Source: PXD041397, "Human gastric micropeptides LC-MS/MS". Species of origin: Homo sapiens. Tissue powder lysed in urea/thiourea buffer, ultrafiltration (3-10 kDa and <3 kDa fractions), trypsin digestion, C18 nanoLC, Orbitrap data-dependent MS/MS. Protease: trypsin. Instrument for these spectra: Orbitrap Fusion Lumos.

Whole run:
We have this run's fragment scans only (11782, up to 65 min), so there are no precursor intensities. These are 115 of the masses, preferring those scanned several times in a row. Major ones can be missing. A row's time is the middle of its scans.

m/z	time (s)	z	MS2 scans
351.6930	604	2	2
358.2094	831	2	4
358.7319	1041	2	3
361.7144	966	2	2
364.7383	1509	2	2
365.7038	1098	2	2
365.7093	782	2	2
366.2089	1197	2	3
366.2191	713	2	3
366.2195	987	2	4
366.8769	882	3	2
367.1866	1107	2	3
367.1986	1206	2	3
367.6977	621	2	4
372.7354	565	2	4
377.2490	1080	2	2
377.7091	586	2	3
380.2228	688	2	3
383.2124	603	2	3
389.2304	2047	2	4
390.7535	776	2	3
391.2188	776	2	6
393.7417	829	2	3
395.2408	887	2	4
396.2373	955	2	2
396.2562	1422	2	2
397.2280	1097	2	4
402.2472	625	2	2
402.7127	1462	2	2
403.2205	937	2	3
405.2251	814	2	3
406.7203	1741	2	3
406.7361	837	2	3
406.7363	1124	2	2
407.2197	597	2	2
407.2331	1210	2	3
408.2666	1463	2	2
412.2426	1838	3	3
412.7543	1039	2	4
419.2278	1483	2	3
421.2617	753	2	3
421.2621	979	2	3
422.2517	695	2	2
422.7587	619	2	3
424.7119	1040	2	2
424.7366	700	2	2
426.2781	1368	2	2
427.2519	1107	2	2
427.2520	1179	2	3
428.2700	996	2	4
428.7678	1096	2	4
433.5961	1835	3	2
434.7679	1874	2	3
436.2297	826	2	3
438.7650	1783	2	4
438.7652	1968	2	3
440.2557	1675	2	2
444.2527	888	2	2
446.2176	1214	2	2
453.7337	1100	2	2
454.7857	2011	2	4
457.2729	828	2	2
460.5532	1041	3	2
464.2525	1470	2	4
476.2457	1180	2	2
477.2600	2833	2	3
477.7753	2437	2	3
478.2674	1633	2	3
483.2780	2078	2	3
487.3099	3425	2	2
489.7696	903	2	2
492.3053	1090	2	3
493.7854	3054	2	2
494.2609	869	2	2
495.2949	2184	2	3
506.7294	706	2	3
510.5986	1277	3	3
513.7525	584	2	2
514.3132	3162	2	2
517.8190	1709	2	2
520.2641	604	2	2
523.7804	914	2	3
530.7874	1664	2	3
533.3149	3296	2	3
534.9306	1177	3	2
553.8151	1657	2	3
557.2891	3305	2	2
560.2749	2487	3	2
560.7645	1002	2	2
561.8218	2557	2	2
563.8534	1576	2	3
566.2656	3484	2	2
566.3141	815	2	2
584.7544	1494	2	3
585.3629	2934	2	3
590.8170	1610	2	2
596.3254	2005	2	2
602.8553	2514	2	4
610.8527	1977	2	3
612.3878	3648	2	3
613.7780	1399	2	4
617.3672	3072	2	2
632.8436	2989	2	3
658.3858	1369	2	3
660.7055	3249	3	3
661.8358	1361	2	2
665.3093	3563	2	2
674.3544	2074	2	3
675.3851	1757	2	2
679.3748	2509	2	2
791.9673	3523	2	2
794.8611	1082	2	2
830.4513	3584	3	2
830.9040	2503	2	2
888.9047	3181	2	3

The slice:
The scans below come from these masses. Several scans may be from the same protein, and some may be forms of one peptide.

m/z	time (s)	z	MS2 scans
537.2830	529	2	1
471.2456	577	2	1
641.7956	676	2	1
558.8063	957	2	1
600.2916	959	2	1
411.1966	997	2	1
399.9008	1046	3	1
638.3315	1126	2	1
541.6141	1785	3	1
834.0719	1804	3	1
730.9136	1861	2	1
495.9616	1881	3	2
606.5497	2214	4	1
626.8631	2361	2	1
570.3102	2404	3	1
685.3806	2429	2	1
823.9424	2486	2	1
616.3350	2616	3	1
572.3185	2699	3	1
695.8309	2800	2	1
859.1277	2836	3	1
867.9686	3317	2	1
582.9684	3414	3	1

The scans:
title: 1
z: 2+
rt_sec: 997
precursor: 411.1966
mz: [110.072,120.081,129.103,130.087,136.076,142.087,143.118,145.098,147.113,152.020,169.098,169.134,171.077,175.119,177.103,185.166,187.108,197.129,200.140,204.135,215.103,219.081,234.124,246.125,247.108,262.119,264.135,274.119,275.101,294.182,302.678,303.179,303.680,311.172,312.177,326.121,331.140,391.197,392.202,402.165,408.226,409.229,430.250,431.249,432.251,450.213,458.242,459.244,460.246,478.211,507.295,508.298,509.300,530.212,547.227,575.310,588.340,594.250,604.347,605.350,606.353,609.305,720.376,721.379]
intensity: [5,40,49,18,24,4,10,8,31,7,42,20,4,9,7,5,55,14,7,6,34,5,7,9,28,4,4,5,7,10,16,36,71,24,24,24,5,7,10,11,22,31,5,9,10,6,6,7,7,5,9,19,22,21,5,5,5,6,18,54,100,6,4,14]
Interpreted peaks:
147.11 → y(1) +K
204.14 → y(2) +G
129.10 → y(1)-H2O
130.09 → y(1)-NH3
187.11 → y(2)-NH3
169.10 → b(2)-NH3
Candidate: KGGMEDGK
Certainty: 0.80
Protein: Disks large-associated protein 4 (DLGAP4, Q9Y2H0), if the peptide is right

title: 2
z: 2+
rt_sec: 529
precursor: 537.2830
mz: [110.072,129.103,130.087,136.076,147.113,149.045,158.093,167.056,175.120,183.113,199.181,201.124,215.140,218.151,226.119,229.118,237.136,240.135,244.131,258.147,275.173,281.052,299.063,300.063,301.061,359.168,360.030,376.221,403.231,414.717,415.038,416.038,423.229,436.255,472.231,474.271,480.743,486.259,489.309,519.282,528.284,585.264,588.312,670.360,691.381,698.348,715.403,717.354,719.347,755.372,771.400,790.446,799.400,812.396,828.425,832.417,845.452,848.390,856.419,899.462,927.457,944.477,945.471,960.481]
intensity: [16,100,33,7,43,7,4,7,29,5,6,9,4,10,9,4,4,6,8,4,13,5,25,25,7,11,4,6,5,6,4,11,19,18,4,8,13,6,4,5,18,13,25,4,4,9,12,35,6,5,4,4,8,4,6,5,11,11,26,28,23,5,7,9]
Interpreted peaks:
147.11 → y(1) +K
218.15 → y(2) +A
275.17 → y(3) +G
376.22 → y(4) +T
489.31 → y(5) +L
715.40 → y(7) +PE
436.26 → y(8)^2 +R
359.17 → b(3) +SDR
585.26 → b(5) +PE
698.35 → b(6) +L
799.40 → b(7) +T
856.42 → b(8) +G
927.46 → b(9) +A
129.10 → y(1)-H2O
130.09 → y(1)-NH3
201.12 → y(2)-NH3
258.15 → y(3)-NH3
771.40 → a(7)
828.43 → a(8)
899.46 → a(9)
528.28 → precursor-H2O^2
Candidate: SDRPELTGAK
Certainty: 0.95
Protein: Electron transfer flavoprotein subunit alpha, mitochondrial (ETFA, P13804)

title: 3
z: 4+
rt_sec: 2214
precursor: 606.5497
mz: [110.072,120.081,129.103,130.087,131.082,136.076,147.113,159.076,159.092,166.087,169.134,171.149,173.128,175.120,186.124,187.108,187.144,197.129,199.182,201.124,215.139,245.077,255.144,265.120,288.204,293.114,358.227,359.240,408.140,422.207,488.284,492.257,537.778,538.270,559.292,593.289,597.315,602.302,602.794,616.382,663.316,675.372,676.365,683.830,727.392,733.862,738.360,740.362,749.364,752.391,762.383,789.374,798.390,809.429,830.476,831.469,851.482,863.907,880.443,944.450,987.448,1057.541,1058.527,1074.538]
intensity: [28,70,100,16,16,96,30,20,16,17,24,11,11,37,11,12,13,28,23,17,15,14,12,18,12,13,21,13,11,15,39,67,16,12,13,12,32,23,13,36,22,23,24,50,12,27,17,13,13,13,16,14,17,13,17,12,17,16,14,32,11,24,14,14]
Interpreted peaks:
175.12 → y(1) +R
288.20 → y(2) +I
359.24 → y(3) +A
488.28 → y(4) +E
616.38 → y(5) +K
358.23 → y(6)^2 +V
830.48 → y(7) +D
1074.54 → y(9) +DE
537.78 → y(9)^2
602.30 → y(10)^2 +E
683.83 → y(11)^2 +Y
740.36 → y(12)^2 +I
197.13 → b(2) +(+26.02)-LG
422.21 → b(7)^2
944.45 → b(8) +T
1057.54 → b(9) +I
593.29 → y(10)-H2O^2
169.13 → a(2)
408.14 → internal YED
136.08 → immonium Y
Candidate: (+26.02)-LGLM(+15.99)RDDTIYEDEDVKEAIR
Certainty: 0.85
Protein: Cytochrome b-c1 complex subunit 7 (UQCRB, P14927)

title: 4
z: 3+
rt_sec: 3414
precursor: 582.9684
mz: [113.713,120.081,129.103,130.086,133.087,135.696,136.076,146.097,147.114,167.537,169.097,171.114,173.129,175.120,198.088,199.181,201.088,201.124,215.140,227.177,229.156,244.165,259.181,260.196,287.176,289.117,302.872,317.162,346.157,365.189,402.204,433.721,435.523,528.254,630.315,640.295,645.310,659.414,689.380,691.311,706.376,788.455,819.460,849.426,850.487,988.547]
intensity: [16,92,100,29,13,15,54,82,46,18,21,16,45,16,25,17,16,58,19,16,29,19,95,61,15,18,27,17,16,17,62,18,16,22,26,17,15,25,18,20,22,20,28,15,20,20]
Interpreted peaks:
147.11 → y(1) +K
260.20 → y(2) +L
659.41 → y(6)
788.46 → y(7) +E
988.55 → y(9) +AE
287.18 → b(2) +(+26.02)-IF
402.20 → b(3) +D
630.32 → b(5) +ID
129.10 → y(1)-H2O
130.09 → y(1)-NH3
259.18 → a(2)
120.08 → immonium F
Candidate: (+26.02)-IFDIDEAEEGVKDLK
Certainty: 0.90
Protein: Eukaryotic translation initiation factor 2 subunit 2 (EIF2S2, P20042)

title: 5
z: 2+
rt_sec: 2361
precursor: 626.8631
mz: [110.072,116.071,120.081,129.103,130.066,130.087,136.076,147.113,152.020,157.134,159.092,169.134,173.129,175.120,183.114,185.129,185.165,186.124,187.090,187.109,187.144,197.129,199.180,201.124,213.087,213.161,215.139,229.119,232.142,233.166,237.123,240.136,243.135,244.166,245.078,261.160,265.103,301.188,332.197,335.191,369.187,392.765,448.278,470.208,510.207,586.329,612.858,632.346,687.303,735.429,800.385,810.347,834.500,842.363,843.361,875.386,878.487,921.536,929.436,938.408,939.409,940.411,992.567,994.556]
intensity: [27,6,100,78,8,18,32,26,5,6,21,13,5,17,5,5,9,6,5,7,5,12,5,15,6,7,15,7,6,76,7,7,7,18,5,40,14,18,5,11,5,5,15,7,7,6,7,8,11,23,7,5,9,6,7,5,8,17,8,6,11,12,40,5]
Interpreted peaks:
147.11 → y(1) +K
335.19 → y(3) +TS
448.28 → y(4) +L
735.43 → y(7) +STV
834.50 → y(8) +V
921.54 → y(9) +S
992.57 → y(10) +A
261.16 → b(2) +FL
332.20 → b(3) +A
129.10 → y(1)-H2O
130.09 → y(1)-NH3
233.17 → a(2)
157.13 → internal LA-CO
173.13 → internal TV-CO
183.11 → internal TV-H2O
185.13 → internal LA
185.17 → internal VL-CO
187.11 → internal SV
187.14 → internal LT-CO
197.13 → internal LT-H2O
201.12 → internal TV
213.16 → internal VL
215.14 → internal LT
120.08 → immonium F
Candidate: FLASVSTVLTSK
Certainty: 0.99
Protein: Hemoglobin subunit alpha (HBA1, P69905) (or a close relative)

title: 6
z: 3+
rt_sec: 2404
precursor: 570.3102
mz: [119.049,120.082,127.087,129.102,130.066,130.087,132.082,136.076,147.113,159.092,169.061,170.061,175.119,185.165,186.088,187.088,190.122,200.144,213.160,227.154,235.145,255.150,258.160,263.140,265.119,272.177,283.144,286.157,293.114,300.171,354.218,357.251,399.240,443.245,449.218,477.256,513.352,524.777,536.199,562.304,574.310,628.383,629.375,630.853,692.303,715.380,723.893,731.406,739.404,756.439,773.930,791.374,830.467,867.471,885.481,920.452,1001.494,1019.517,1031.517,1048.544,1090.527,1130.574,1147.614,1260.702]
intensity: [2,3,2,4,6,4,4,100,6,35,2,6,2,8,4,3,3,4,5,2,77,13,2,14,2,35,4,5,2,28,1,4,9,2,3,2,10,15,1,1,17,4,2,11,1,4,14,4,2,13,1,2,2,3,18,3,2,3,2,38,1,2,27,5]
Interpreted peaks:
147.11 → y(1) +K
357.25 → y(3) +PL
513.35 → y(4) +R
628.38 → y(5) +D
756.44 → y(6) +Q
885.48 → y(7) +E
443.25 → y(7)^2
1048.54 → y(8) +Y
524.78 → y(8)^2
1147.61 → y(9) +V
574.31 → y(9)^2
1260.70 → y(10) +L
630.85 → y(10)^2
723.89 → y(11)^2 +W
263.14 → b(2) +YV
449.22 → b(3) +W
562.30 → b(4) +L
129.10 → y(1)-H2O
130.09 → y(1)-NH3
867.47 → y(7)-H2O
1031.52 → y(8)-NH3
715.38 → y(11)-NH3^2
235.15 → a(2)
185.17 → internal LV-CO
213.16 → internal LV
258.16 → internal VW-CO
265.12 → internal YE-CO
272.18 → internal WL-CO
286.16 → internal VW
293.11 → internal YE
300.17 → internal WL
399.24 → internal VWL
536.20 → internal YEQD
136.08 → immonium Y
159.09 → immonium W
Candidate: YVWLVYEQDRPLK
Certainty: 0.99
Protein: Phosphatidylethanolamine-binding protein 1 (PEBP1, P30086)

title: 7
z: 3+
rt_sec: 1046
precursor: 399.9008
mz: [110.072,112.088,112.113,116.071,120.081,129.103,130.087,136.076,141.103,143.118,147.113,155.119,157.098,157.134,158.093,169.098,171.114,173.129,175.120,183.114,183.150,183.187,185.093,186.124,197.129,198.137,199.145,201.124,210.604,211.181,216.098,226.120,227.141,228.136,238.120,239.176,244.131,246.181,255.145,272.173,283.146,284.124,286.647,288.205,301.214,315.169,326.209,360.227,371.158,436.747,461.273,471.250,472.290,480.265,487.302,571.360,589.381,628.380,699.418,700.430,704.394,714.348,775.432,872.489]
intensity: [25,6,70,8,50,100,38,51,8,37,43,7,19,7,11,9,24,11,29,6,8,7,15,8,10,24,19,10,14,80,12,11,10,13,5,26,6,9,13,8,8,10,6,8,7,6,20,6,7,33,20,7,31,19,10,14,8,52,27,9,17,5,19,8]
Interpreted peaks:
147.11 → y(1) +K
246.18 → y(2) +V
360.23 → y(3) +N
461.27 → y(4) +T
704.39 → y(6) +DK
775.43 → y(7) +A
872.49 → y(8) +P
436.75 → y(8)^2
480.27 → y(9)^2 +S
239.18 → b(2) +(+26.02)-VL
326.21 → b(3) +S
129.10 → y(1)-H2O
130.09 → y(1)-NH3
571.36 → y(5)-H2O
211.18 → a(2)
284.12 → internal PAD
315.17 → internal ADK
371.16 → internal SPAD
Candidate: (+26.02)-VLSPADKTNVK
Certainty: 0.85
Protein: Hemoglobin subunit alpha (HBA1, P69905) (or a close relative)

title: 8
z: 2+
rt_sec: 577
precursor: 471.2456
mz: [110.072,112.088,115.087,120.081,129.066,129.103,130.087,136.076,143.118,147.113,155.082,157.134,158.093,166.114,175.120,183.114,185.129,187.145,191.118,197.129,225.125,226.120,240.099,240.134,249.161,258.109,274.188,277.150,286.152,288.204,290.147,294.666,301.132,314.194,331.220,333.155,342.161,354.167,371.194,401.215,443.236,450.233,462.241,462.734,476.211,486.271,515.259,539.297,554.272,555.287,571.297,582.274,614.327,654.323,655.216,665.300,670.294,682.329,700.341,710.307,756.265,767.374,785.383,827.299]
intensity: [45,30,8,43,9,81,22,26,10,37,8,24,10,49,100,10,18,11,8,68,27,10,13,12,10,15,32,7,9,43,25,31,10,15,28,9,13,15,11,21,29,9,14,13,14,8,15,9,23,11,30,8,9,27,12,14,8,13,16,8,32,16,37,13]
Interpreted peaks:
175.12 → y(1) +R
331.22 → y(2) +R
294.67 → y(4)^2 +QE
225.13 → b(2) +(-17.03)-QL
354.17 → b(3) +E
767.37 → b(6) +QER
158.09 → y(1)-NH3
314.19 → y(2)-NH3
443.24 → y(3)-NH3
571.30 → y(4)-NH3
286.15 → y(4)-NH3^2
700.34 → y(5)-NH3
197.13 → a(2)
462.24 → precursor-H2O^2
462.73 → precursor-NH3^2
371.19 → internal LEQ
112.09 → immonium R-NH3
Candidate: (-17.03)-QLEQERR
Certainty: 0.90
Protein: Drebrin-like protein (DBNL, Q9UJU6)

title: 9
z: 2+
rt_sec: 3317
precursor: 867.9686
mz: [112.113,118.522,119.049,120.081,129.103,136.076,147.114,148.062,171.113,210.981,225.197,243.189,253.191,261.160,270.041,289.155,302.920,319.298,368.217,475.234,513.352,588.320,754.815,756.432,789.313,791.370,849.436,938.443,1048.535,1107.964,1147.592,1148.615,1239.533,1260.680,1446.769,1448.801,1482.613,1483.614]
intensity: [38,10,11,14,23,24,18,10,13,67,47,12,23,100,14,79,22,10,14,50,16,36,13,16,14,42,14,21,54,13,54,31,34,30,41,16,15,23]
Compared with scan 6, this peptide measures about 26.01 Da heavier. The peaks in common include scan 6's y(1), y(4), y(6), y(8), y(9) and y(10). Moved by the same mass: scan 6's b(2) to 289.16, b(3) to 475.23, b(4) to 588.32.
Interpreted peaks:
147.11 → y(1) +K
513.35 → y(4) +RPL
756.43 → y(6) +QD
1048.54 → y(8) +YE
1147.59 → y(9) +V
1260.68 → y(10) +L
1446.77 → y(11) +W
289.16 → b(2) +(+26.02)-YV
475.23 → b(3) +W
588.32 → b(4) +L
129.10 → y(1)-H2O
261.16 → a(2)
136.08 → immonium Y
Candidate: (+26.02)-YVWLVYEQDRPLK
Certainty: 0.85
Protein: Phosphatidylethanolamine-binding protein 1 (PEBP1, P30086)

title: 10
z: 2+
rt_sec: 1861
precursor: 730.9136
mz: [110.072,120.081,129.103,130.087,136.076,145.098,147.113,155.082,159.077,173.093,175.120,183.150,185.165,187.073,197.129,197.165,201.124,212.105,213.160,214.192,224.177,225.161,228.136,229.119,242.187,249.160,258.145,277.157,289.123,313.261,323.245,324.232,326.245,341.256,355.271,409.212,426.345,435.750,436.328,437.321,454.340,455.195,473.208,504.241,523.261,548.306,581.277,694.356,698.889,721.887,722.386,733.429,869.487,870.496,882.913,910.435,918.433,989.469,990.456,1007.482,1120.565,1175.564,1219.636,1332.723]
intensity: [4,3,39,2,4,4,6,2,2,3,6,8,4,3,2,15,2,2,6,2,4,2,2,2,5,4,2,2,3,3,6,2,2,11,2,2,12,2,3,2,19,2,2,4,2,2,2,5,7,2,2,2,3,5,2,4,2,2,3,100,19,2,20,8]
Interpreted peaks:
175.12 → y(1) +R
694.36 → y(6)
910.44 → y(8) +SE
1007.48 → y(9) +P
504.24 → y(9)^2
1120.57 → y(10) +I
1219.64 → y(11) +V
1332.72 → y(12) +L
242.19 → b(2) +KL
341.26 → b(3) +V
454.34 → b(4) +I
989.47 → y(9)-H2O
990.46 → y(9)-NH3
224.18 → b(2)-H2O
225.16 → b(2)-NH3
323.25 → b(3)-H2O
324.23 → b(3)-NH3
436.33 → b(4)-H2O
214.19 → a(2)
313.26 → a(3)
426.35 → a(4)
159.08 → internal GE-CO
185.17 → internal LV-CO
187.07 → internal GE
213.16 → internal LV
326.25 → internal LVI
136.08 → immonium Y
Candidate: KLVIPSELGYGER
Certainty: 0.99
Protein: Peptidyl-prolyl cis-trans isomerase FKBP2 (FKBP2, P26885)

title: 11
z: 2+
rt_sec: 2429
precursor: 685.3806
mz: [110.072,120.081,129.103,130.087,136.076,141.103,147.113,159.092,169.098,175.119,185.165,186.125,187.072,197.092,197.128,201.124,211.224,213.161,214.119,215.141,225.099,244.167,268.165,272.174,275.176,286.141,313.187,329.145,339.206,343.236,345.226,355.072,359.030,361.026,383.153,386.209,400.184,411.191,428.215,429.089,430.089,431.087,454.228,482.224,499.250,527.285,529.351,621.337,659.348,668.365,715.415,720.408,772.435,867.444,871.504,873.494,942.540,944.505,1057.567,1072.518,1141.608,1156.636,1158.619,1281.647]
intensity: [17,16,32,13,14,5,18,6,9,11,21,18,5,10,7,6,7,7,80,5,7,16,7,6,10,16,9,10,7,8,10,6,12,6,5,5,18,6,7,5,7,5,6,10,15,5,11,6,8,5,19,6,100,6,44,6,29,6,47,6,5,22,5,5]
Interpreted peaks:
345.23 → y(3) +GRL
529.35 → y(5) +AL
715.42 → y(7) +GE
772.44 → y(8) +G
871.50 → y(9) +V
942.54 → y(10) +A
1057.57 → y(11) +D
1156.64 → y(12) +V
214.12 → b(2) +VN
313.19 → b(3) +V
428.22 → b(4) +D
499.25 → b(5) +A
197.09 → b(2)-NH3
411.19 → b(4)-NH3
482.22 → b(5)-NH3
186.13 → a(2)
187.07 → internal DA
286.14 → internal VDA
329.15 → internal NVD
400.18 → internal NVDA
Candidate: VNVDAVGGEALGRL
Certainty: 0.99
Protein: Hemoglobin subunit delta (HBD, P02042) (or a close relative)

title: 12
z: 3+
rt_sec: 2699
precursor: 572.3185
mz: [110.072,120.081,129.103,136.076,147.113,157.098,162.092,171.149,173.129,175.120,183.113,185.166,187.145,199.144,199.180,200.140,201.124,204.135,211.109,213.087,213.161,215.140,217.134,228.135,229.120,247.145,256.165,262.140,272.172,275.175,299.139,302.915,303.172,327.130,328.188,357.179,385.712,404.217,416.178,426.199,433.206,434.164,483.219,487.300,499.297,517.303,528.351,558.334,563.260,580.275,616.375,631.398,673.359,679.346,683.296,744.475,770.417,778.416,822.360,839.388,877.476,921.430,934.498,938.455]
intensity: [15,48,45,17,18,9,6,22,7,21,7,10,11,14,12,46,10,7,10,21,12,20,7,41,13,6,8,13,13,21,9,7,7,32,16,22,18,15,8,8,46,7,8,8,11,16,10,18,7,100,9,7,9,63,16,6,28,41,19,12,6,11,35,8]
Interpreted peaks:
147.11 → y(1) +K
487.30 → y(4) +PSR
558.33 → y(5) +A
673.36 → y(6) +D
770.42 → y(7) +P
385.71 → y(7)^2
303.17 → b(2) +(+26.02)-LY
404.22 → b(3) +T
517.30 → b(4) +L
616.38 → b(5) +V
129.10 → y(1)-H2O
499.30 → b(4)-H2O
275.18 → a(2)
136.08 → immonium Y
Candidate: (+26.02)-LYTLVLTDPDAPSRK
Certainty: 0.90
Protein: Phosphatidylethanolamine-binding protein 1 (PEBP1, P30086)

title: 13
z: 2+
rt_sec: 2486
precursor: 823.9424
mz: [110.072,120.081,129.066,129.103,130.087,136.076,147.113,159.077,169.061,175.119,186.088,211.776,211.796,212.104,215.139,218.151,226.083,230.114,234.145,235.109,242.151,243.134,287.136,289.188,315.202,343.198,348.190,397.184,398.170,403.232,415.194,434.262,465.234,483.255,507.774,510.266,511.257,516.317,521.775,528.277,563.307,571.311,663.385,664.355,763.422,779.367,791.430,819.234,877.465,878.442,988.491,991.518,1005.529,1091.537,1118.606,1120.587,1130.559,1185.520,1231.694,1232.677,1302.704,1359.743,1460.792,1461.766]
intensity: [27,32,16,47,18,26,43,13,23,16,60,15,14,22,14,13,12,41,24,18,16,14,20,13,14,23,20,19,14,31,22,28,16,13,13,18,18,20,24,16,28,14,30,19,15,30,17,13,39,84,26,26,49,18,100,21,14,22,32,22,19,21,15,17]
Interpreted peaks:
147.11 → y(1) +K
234.15 → y(2) +S
434.26 → y(4) +SL
563.31 → y(5) +E
763.42 → y(7) +TV
878.44 → y(8) +D
1232.68 → y(11) +ILQ
1461.77 → y(14) +TGA
186.09 → b(2) +GQ
287.14 → b(3) +T
415.19 → b(5) +GA
528.28 → b(6) +I
129.10 → y(1)-H2O
130.09 → y(1)-NH3
988.49 → y(9)-H2O
169.06 → b(2)-NH3
397.18 → b(5)-H2O
398.17 → b(5)-NH3
510.27 → b(6)-H2O
511.26 → b(6)-NH3
212.10 → internal TGA-H2O
230.11 → internal TGA
242.15 → internal GAI
343.20 → internal TGAI
Candidate: GQTGAILQDTVESLSK
Certainty: 0.90
Protein: Bcl-2-like protein 15 (BCL2L15, Q5TBC7)

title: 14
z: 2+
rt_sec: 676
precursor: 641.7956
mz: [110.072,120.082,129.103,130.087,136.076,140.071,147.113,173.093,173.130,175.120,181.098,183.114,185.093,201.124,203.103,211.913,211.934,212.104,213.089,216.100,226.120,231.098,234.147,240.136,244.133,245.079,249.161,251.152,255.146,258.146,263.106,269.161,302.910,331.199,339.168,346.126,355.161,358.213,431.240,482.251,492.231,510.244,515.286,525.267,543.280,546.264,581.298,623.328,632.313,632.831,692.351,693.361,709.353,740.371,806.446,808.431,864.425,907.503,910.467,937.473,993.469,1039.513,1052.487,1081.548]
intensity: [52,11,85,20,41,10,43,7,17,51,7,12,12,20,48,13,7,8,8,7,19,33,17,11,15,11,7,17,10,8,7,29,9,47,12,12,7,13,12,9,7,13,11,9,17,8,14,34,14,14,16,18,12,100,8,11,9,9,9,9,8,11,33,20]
Interpreted peaks:
147.11 → y(1) +K
234.15 → y(2) +S
331.20 → y(3) +P
581.30 → y(5) +SY
709.35 → y(6) +Q
808.43 → y(7) +V
937.47 → y(8) +E
1052.49 → y(9) +D
231.10 → b(2) +TE
346.13 → b(3) +D
129.10 → y(1)-H2O
130.09 → y(1)-NH3
213.09 → b(2)-H2O
203.10 → a(2)
136.08 → immonium Y
Candidate: TEDEVQSYPSK
Certainty: 0.99
Protein: Claudin-18 (CLDN18, P56856)

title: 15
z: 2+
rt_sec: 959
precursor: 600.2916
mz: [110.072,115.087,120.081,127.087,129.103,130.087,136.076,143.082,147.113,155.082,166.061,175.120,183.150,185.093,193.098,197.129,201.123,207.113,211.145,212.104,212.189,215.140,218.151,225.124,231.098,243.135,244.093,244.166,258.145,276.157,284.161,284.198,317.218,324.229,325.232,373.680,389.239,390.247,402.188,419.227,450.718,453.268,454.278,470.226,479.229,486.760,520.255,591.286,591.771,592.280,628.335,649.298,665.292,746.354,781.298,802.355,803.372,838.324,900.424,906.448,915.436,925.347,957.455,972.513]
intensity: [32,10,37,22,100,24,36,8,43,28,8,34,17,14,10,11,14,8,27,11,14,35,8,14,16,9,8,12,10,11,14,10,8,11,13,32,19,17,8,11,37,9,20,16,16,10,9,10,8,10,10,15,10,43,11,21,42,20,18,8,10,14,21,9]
Interpreted peaks:
147.11 → y(1) +K
218.15 → y(2) +A
592.28 → y(6)
649.30 → y(7) +G
746.35 → y(8) +P
373.68 → y(8)^2
803.37 → y(9) +G
402.19 → y(9)^2
900.42 → y(10) +P
450.72 → y(10)^2
957.46 → y(11) +G
479.23 → y(11)^2
243.14 → b(2) +EL
129.10 → y(1)-H2O
130.09 → y(1)-NH3
201.12 → y(2)-NH3
470.23 → y(11)-H2O^2
225.12 → b(2)-H2O
215.14 → a(2)
591.29 → precursor-H2O^2
212.10 → internal GPG
Candidate: ELGPGPGGDMAAK
Certainty: 0.99
Protein: Potassium-transporting ATPase alpha chain 1 (ATP4A, P20648)

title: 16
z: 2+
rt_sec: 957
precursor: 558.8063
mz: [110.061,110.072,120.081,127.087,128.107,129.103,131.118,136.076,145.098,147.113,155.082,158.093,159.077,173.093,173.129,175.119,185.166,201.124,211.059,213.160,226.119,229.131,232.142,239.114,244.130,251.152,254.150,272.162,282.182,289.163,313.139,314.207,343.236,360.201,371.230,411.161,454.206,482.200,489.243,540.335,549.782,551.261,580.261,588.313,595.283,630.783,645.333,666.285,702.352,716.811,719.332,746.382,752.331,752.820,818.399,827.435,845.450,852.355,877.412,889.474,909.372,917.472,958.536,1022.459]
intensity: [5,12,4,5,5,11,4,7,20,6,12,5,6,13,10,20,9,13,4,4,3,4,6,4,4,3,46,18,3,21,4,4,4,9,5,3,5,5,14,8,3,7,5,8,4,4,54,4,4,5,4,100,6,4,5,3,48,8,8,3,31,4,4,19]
Interpreted peaks:
175.12 → y(1) +R
232.14 → y(2) +G
360.20 → y(3) +Q
489.24 → y(4) +E
588.31 → y(5) +V
645.33 → y(6) +G
746.38 → y(7) +T
845.45 → y(8) +V
958.54 → y(9) +I
159.08 → b(2) +AS
272.16 → b(3) +I
371.23 → b(4) +V
158.09 → y(1)-NH3
827.44 → y(8)-H2O
254.15 → b(3)-H2O
343.24 → a(4)
173.13 → internal SI-CO
185.17 → internal IV-CO
201.12 → internal SI
213.16 → internal IV
314.21 → internal IVT
Candidate: ASIVTGVEQGR
Certainty: 0.99
Protein: Potassium-transporting ATPase alpha chain 1 (ATP4A, P20648)

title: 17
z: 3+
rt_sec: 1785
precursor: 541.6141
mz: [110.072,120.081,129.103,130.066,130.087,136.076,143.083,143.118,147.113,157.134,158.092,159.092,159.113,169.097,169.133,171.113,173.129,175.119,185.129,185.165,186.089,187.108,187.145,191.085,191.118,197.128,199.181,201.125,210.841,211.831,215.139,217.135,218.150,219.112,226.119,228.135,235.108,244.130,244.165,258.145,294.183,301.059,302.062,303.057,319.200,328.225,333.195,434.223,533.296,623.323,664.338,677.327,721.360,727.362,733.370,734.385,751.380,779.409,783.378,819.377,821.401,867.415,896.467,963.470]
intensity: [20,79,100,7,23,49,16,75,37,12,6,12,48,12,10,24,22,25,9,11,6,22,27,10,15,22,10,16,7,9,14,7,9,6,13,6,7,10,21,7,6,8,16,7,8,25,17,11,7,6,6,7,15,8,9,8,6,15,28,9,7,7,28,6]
Interpreted peaks:
147.11 → y(1) +K
218.15 → y(2) +A
319.20 → y(3) +T
434.22 → y(4) +D
533.30 → y(5) +V
664.34 → y(6) +M
721.36 → y(7) +G
963.47 → y(9) +NQ
677.33 → y(12)^2 +DKF
171.11 → b(2) +GL
129.10 → y(1)-H2O
130.09 → y(1)-NH3
201.13 → y(2)-NH3
258.15 → y(5)-H2O^2
143.12 → a(2)
120.08 → immonium F
Candidate: GLVDKFNQGMVDTAK
Certainty: 0.99
Protein: Protein disulfide isomerase CRELD2 (CRELD2, Q6UXH1)

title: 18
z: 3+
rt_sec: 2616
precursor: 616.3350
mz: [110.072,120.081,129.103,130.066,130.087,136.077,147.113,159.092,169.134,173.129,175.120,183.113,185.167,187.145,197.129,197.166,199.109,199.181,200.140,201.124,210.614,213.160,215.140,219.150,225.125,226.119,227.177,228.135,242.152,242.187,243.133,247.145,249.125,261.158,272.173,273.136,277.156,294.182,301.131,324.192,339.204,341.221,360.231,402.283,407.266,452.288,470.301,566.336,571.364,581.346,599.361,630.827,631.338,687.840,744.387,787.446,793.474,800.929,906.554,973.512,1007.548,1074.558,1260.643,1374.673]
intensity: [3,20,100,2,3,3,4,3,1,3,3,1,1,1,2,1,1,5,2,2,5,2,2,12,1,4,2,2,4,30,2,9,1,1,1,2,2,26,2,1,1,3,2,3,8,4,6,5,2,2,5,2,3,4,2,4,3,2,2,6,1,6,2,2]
Interpreted peaks:
147.11 → y(1) +K
402.28 → y(3) +VR
787.45 → y(7)
973.51 → y(9) +GE
1074.56 → y(10) +T
1260.64 → y(11) +W
630.83 → y(11)^2
1374.67 → y(12) +N
687.84 → y(12)^2
744.39 → y(13)^2 +I
800.93 → y(14)^2 +L
247.15 → b(2) +FV
360.23 → b(3) +L
129.10 → y(1)-H2O
130.09 → y(1)-NH3
219.15 → a(2)
341.22 → internal LIN
120.08 → immonium F
159.09 → immonium W
Candidate: FVLINWTGEGVNDVRK
Certainty: 0.99
Protein: Drebrin-like protein (DBNL, Q9UJU6)

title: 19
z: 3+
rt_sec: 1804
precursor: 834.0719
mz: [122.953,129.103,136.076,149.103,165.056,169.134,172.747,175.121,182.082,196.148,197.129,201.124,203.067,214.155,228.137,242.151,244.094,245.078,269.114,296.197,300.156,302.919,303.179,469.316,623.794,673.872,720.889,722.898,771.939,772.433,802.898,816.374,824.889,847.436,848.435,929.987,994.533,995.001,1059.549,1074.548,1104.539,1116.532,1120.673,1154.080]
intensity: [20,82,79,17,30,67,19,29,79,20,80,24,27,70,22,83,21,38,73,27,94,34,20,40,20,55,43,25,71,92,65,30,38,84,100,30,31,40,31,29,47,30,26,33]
Interpreted peaks:
182.08 → y(1) +Y
269.11 → y(2) +S
469.32 → b(4)
673.87 → b(12)^2
771.94 → b(14)^2 +PV
929.99 → b(17)^2 +SDN
136.08 → immonium Y
Candidate: KVQIPVSRPDPEPVSDNEEDSY
Certainty: 0.90
Protein: Tight junction protein 1 (TJP1, Q07157)

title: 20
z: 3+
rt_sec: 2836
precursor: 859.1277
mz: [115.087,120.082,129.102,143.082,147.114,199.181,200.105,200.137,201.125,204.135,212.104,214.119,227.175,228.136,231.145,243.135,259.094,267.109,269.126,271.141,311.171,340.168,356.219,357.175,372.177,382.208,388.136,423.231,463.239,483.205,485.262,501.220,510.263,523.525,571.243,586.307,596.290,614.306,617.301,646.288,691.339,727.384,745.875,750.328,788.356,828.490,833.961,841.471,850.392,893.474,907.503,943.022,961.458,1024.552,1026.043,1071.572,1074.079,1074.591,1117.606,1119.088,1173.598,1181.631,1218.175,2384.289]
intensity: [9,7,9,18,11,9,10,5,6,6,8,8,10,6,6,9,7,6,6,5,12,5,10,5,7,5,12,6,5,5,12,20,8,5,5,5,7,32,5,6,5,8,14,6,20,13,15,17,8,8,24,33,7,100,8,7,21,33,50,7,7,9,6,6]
Interpreted peaks:
828.49 → y(8)
1071.57 → y(11) +GGE
833.96 → y(17)^2
907.50 → y(18)^2 +F
943.02 → y(19)^2 +A
1024.55 → y(20)^2 +Y
1074.08 → y(21)^2 +V
1117.61 → y(22)^2 +S
1181.63 → y(23)^2 +Q
143.08 → b(2) +AA
214.12 → b(3) +A
691.34 → b(7)
510.26 → b(6)-H2O
115.09 → a(2)
200.11 → internal AQ
201.13 → internal SL
271.14 → internal AAQ
120.08 → immonium F
Candidate: AAAQSVYAFSARPLAGGEPVSLGSLR
Certainty: 0.90
Protein: Glutathione peroxidase 1 (GPX1, P07203)

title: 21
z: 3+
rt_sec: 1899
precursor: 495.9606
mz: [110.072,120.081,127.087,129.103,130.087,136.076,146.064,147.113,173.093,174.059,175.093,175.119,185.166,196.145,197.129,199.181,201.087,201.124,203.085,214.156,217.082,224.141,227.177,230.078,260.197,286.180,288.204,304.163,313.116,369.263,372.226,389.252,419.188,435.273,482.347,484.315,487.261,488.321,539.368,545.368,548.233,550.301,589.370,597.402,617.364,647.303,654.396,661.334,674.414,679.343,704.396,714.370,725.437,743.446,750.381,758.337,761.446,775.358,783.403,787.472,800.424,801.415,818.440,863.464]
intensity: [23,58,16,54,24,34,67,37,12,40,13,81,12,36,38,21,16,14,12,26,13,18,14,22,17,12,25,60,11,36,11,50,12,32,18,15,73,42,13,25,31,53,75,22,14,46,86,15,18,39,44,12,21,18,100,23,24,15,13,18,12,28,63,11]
Interpreted peaks:
147.11 → y(1) +K
260.20 → y(2) +L
545.37 → y(5) +TAL
674.41 → y(6) +E
761.45 → y(7) +S
369.26 → b(3) +RIV
482.35 → b(4) +I
539.37 → b(5) +G
654.40 → b(6) +D
725.44 → b(7) +A
129.10 → y(1)-H2O
130.09 → y(1)-NH3
550.30 → y(11)-H2O^2
127.09 → b(2)-NH3^2
Candidate: RIVIGDASETALLK
Certainty: 0.99
Protein: Potassium-transporting ATPase alpha chain 1 (ATP4A, P20648)
Probable second peptide in the scan: LKEILLQVEDER, 3+, precursor 495.62. Ions: y(1) 175.12, y(2) 304.16, y(3) 419.19, b(4) 484.32, y(4) 548.23, b(5) 597.40, y(5) 647.30, y(6) 775.36

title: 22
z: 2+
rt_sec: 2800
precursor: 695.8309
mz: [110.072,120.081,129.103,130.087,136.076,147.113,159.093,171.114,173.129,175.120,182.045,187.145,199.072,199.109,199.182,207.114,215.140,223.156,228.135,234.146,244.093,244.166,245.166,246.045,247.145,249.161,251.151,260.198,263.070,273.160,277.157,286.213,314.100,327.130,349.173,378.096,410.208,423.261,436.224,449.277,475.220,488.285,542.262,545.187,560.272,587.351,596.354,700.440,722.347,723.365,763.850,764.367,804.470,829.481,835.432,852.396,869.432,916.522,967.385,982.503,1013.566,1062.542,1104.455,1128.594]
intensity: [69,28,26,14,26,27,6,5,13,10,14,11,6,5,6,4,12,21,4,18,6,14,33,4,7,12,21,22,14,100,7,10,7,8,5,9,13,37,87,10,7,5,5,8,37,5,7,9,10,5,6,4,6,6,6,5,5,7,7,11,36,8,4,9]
Interpreted peaks:
175.12 → y(1) +R
488.29 → y(4) +EAL
587.35 → y(5) +V
700.44 → y(6) +L
829.48 → y(7) +E
1013.57 → y(9) +PS
1128.59 → y(10) +D
263.07 → b(2) +DM(+15.99)
378.10 → b(3) +D
199.07 → b(2)-CH4SO
314.10 → b(3)-CH4SO
Candidate: DM(+15.99)DPSELVEALR
Certainty: 0.90
Protein: Potassium-transporting ATPase alpha chain 1 (ATP4A, P20648)

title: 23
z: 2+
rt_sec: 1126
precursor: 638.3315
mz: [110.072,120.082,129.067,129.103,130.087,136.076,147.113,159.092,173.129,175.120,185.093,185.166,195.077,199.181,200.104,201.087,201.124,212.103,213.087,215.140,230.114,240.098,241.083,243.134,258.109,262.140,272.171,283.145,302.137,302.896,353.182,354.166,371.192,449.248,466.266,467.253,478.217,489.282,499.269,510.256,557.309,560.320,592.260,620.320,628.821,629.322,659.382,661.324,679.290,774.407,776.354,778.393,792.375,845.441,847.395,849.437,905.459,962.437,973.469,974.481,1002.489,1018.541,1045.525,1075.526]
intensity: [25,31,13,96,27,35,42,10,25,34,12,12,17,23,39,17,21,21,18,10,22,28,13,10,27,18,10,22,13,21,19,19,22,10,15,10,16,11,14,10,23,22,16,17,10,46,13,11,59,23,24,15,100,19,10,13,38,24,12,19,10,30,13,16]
Interpreted peaks:
147.11 → y(1) +K
262.14 → y(2) +D
478.22 → y(4) +SE
592.26 → y(5) +N
679.29 → y(6) +S
792.38 → y(7) +L
905.46 → y(8) +I
1018.54 → y(9) +L
258.11 → b(2) +QE
371.19 → b(3) +L
129.10 → y(1)-H2O
130.09 → y(1)-NH3
240.10 → b(2)-H2O
241.08 → b(2)-NH3
353.18 → b(3)-H2O
354.17 → b(3)-NH3
466.27 → b(4)-H2O
467.25 → b(4)-NH3
230.11 → a(2)
629.32 → precursor-H2O^2
Candidate: QELILSNSEDK
Certainty: 0.90
Protein: Coatomer subunit alpha (COPA, P53621)

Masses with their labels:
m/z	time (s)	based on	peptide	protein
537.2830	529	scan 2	SDRPELTGAK	ETFA
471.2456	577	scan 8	(-17.03)-QLEQERR	DBNL
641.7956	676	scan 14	TEDEVQSYPSK	CLDN18
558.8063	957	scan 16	ASIVTGVEQGR	ATP4A
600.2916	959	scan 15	ELGPGPGGDMAAK	ATP4A
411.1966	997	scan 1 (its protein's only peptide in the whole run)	KGGMEDGK (uncertain)	DLGAP4, if the peptide is right (rests on one peptide)
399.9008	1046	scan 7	(+26.02)-VLSPADKTNVK	HBA1 (or a close relative)
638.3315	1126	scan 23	QELILSNSEDK	COPA
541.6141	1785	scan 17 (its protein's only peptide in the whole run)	GLVDKFNQGMVDTAK	CRELD2 (rests on one peptide)
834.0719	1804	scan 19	KVQIPVSRPDPEPVSDNEEDSY	TJP1
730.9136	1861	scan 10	KLVIPSELGYGER	FKBP2
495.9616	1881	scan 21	RIVIGDASETALLK	ATP4A
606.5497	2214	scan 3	(+26.02)-LGLM(+15.99)RDDTIYEDEDVKEAIR	UQCRB
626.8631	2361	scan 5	FLASVSTVLTSK	HBA1 (or a close relative)
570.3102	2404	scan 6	YVWLVYEQDRPLK	PEBP1
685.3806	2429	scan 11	VNVDAVGGEALGRL	HBD (or a close relative)
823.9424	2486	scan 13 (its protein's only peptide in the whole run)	GQTGAILQDTVESLSK	BCL2L15 (rests on one peptide)
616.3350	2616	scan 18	FVLINWTGEGVNDVRK	DBNL
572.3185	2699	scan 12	(+26.02)-LYTLVLTDPDAPSRK	PEBP1
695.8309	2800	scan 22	DM(+15.99)DPSELVEALR	ATP4A
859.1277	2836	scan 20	AAAQSVYAFSARPLAGGEPVSLGSLR	GPX1
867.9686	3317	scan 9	(+26.02)-YVWLVYEQDRPLK	PEBP1
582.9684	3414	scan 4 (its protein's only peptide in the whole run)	(+26.02)-IFDIDEAEEGVKDLK	EIF2S2 (rests on one peptide)

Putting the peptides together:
- Scans 5 and 7: 2 peptides of Hemoglobin subunit alpha (HBA1, P69905). These scans cover residues 2-12 and 129-140 of its 142 residues.
- Scans 6, 9 and 12: 2 peptides of Phosphatidylethanolamine-binding protein 1 (PEBP1, P30086). These scans cover residues 63-77 and 120-132 of its 187 residues.
- Scans 8 and 18: 2 peptides of Drebrin-like protein (DBNL, Q9UJU6). These scans cover residues 79-94 and 204-210 of its 430 residues.
- Scans 15, 16, 21 and 22: 4 peptides of Potassium-transporting ATPase alpha chain 1 (ATP4A, P20648). These scans cover residues 13-25, 456-469, 683-694 and 767-777 of its 1035 residues.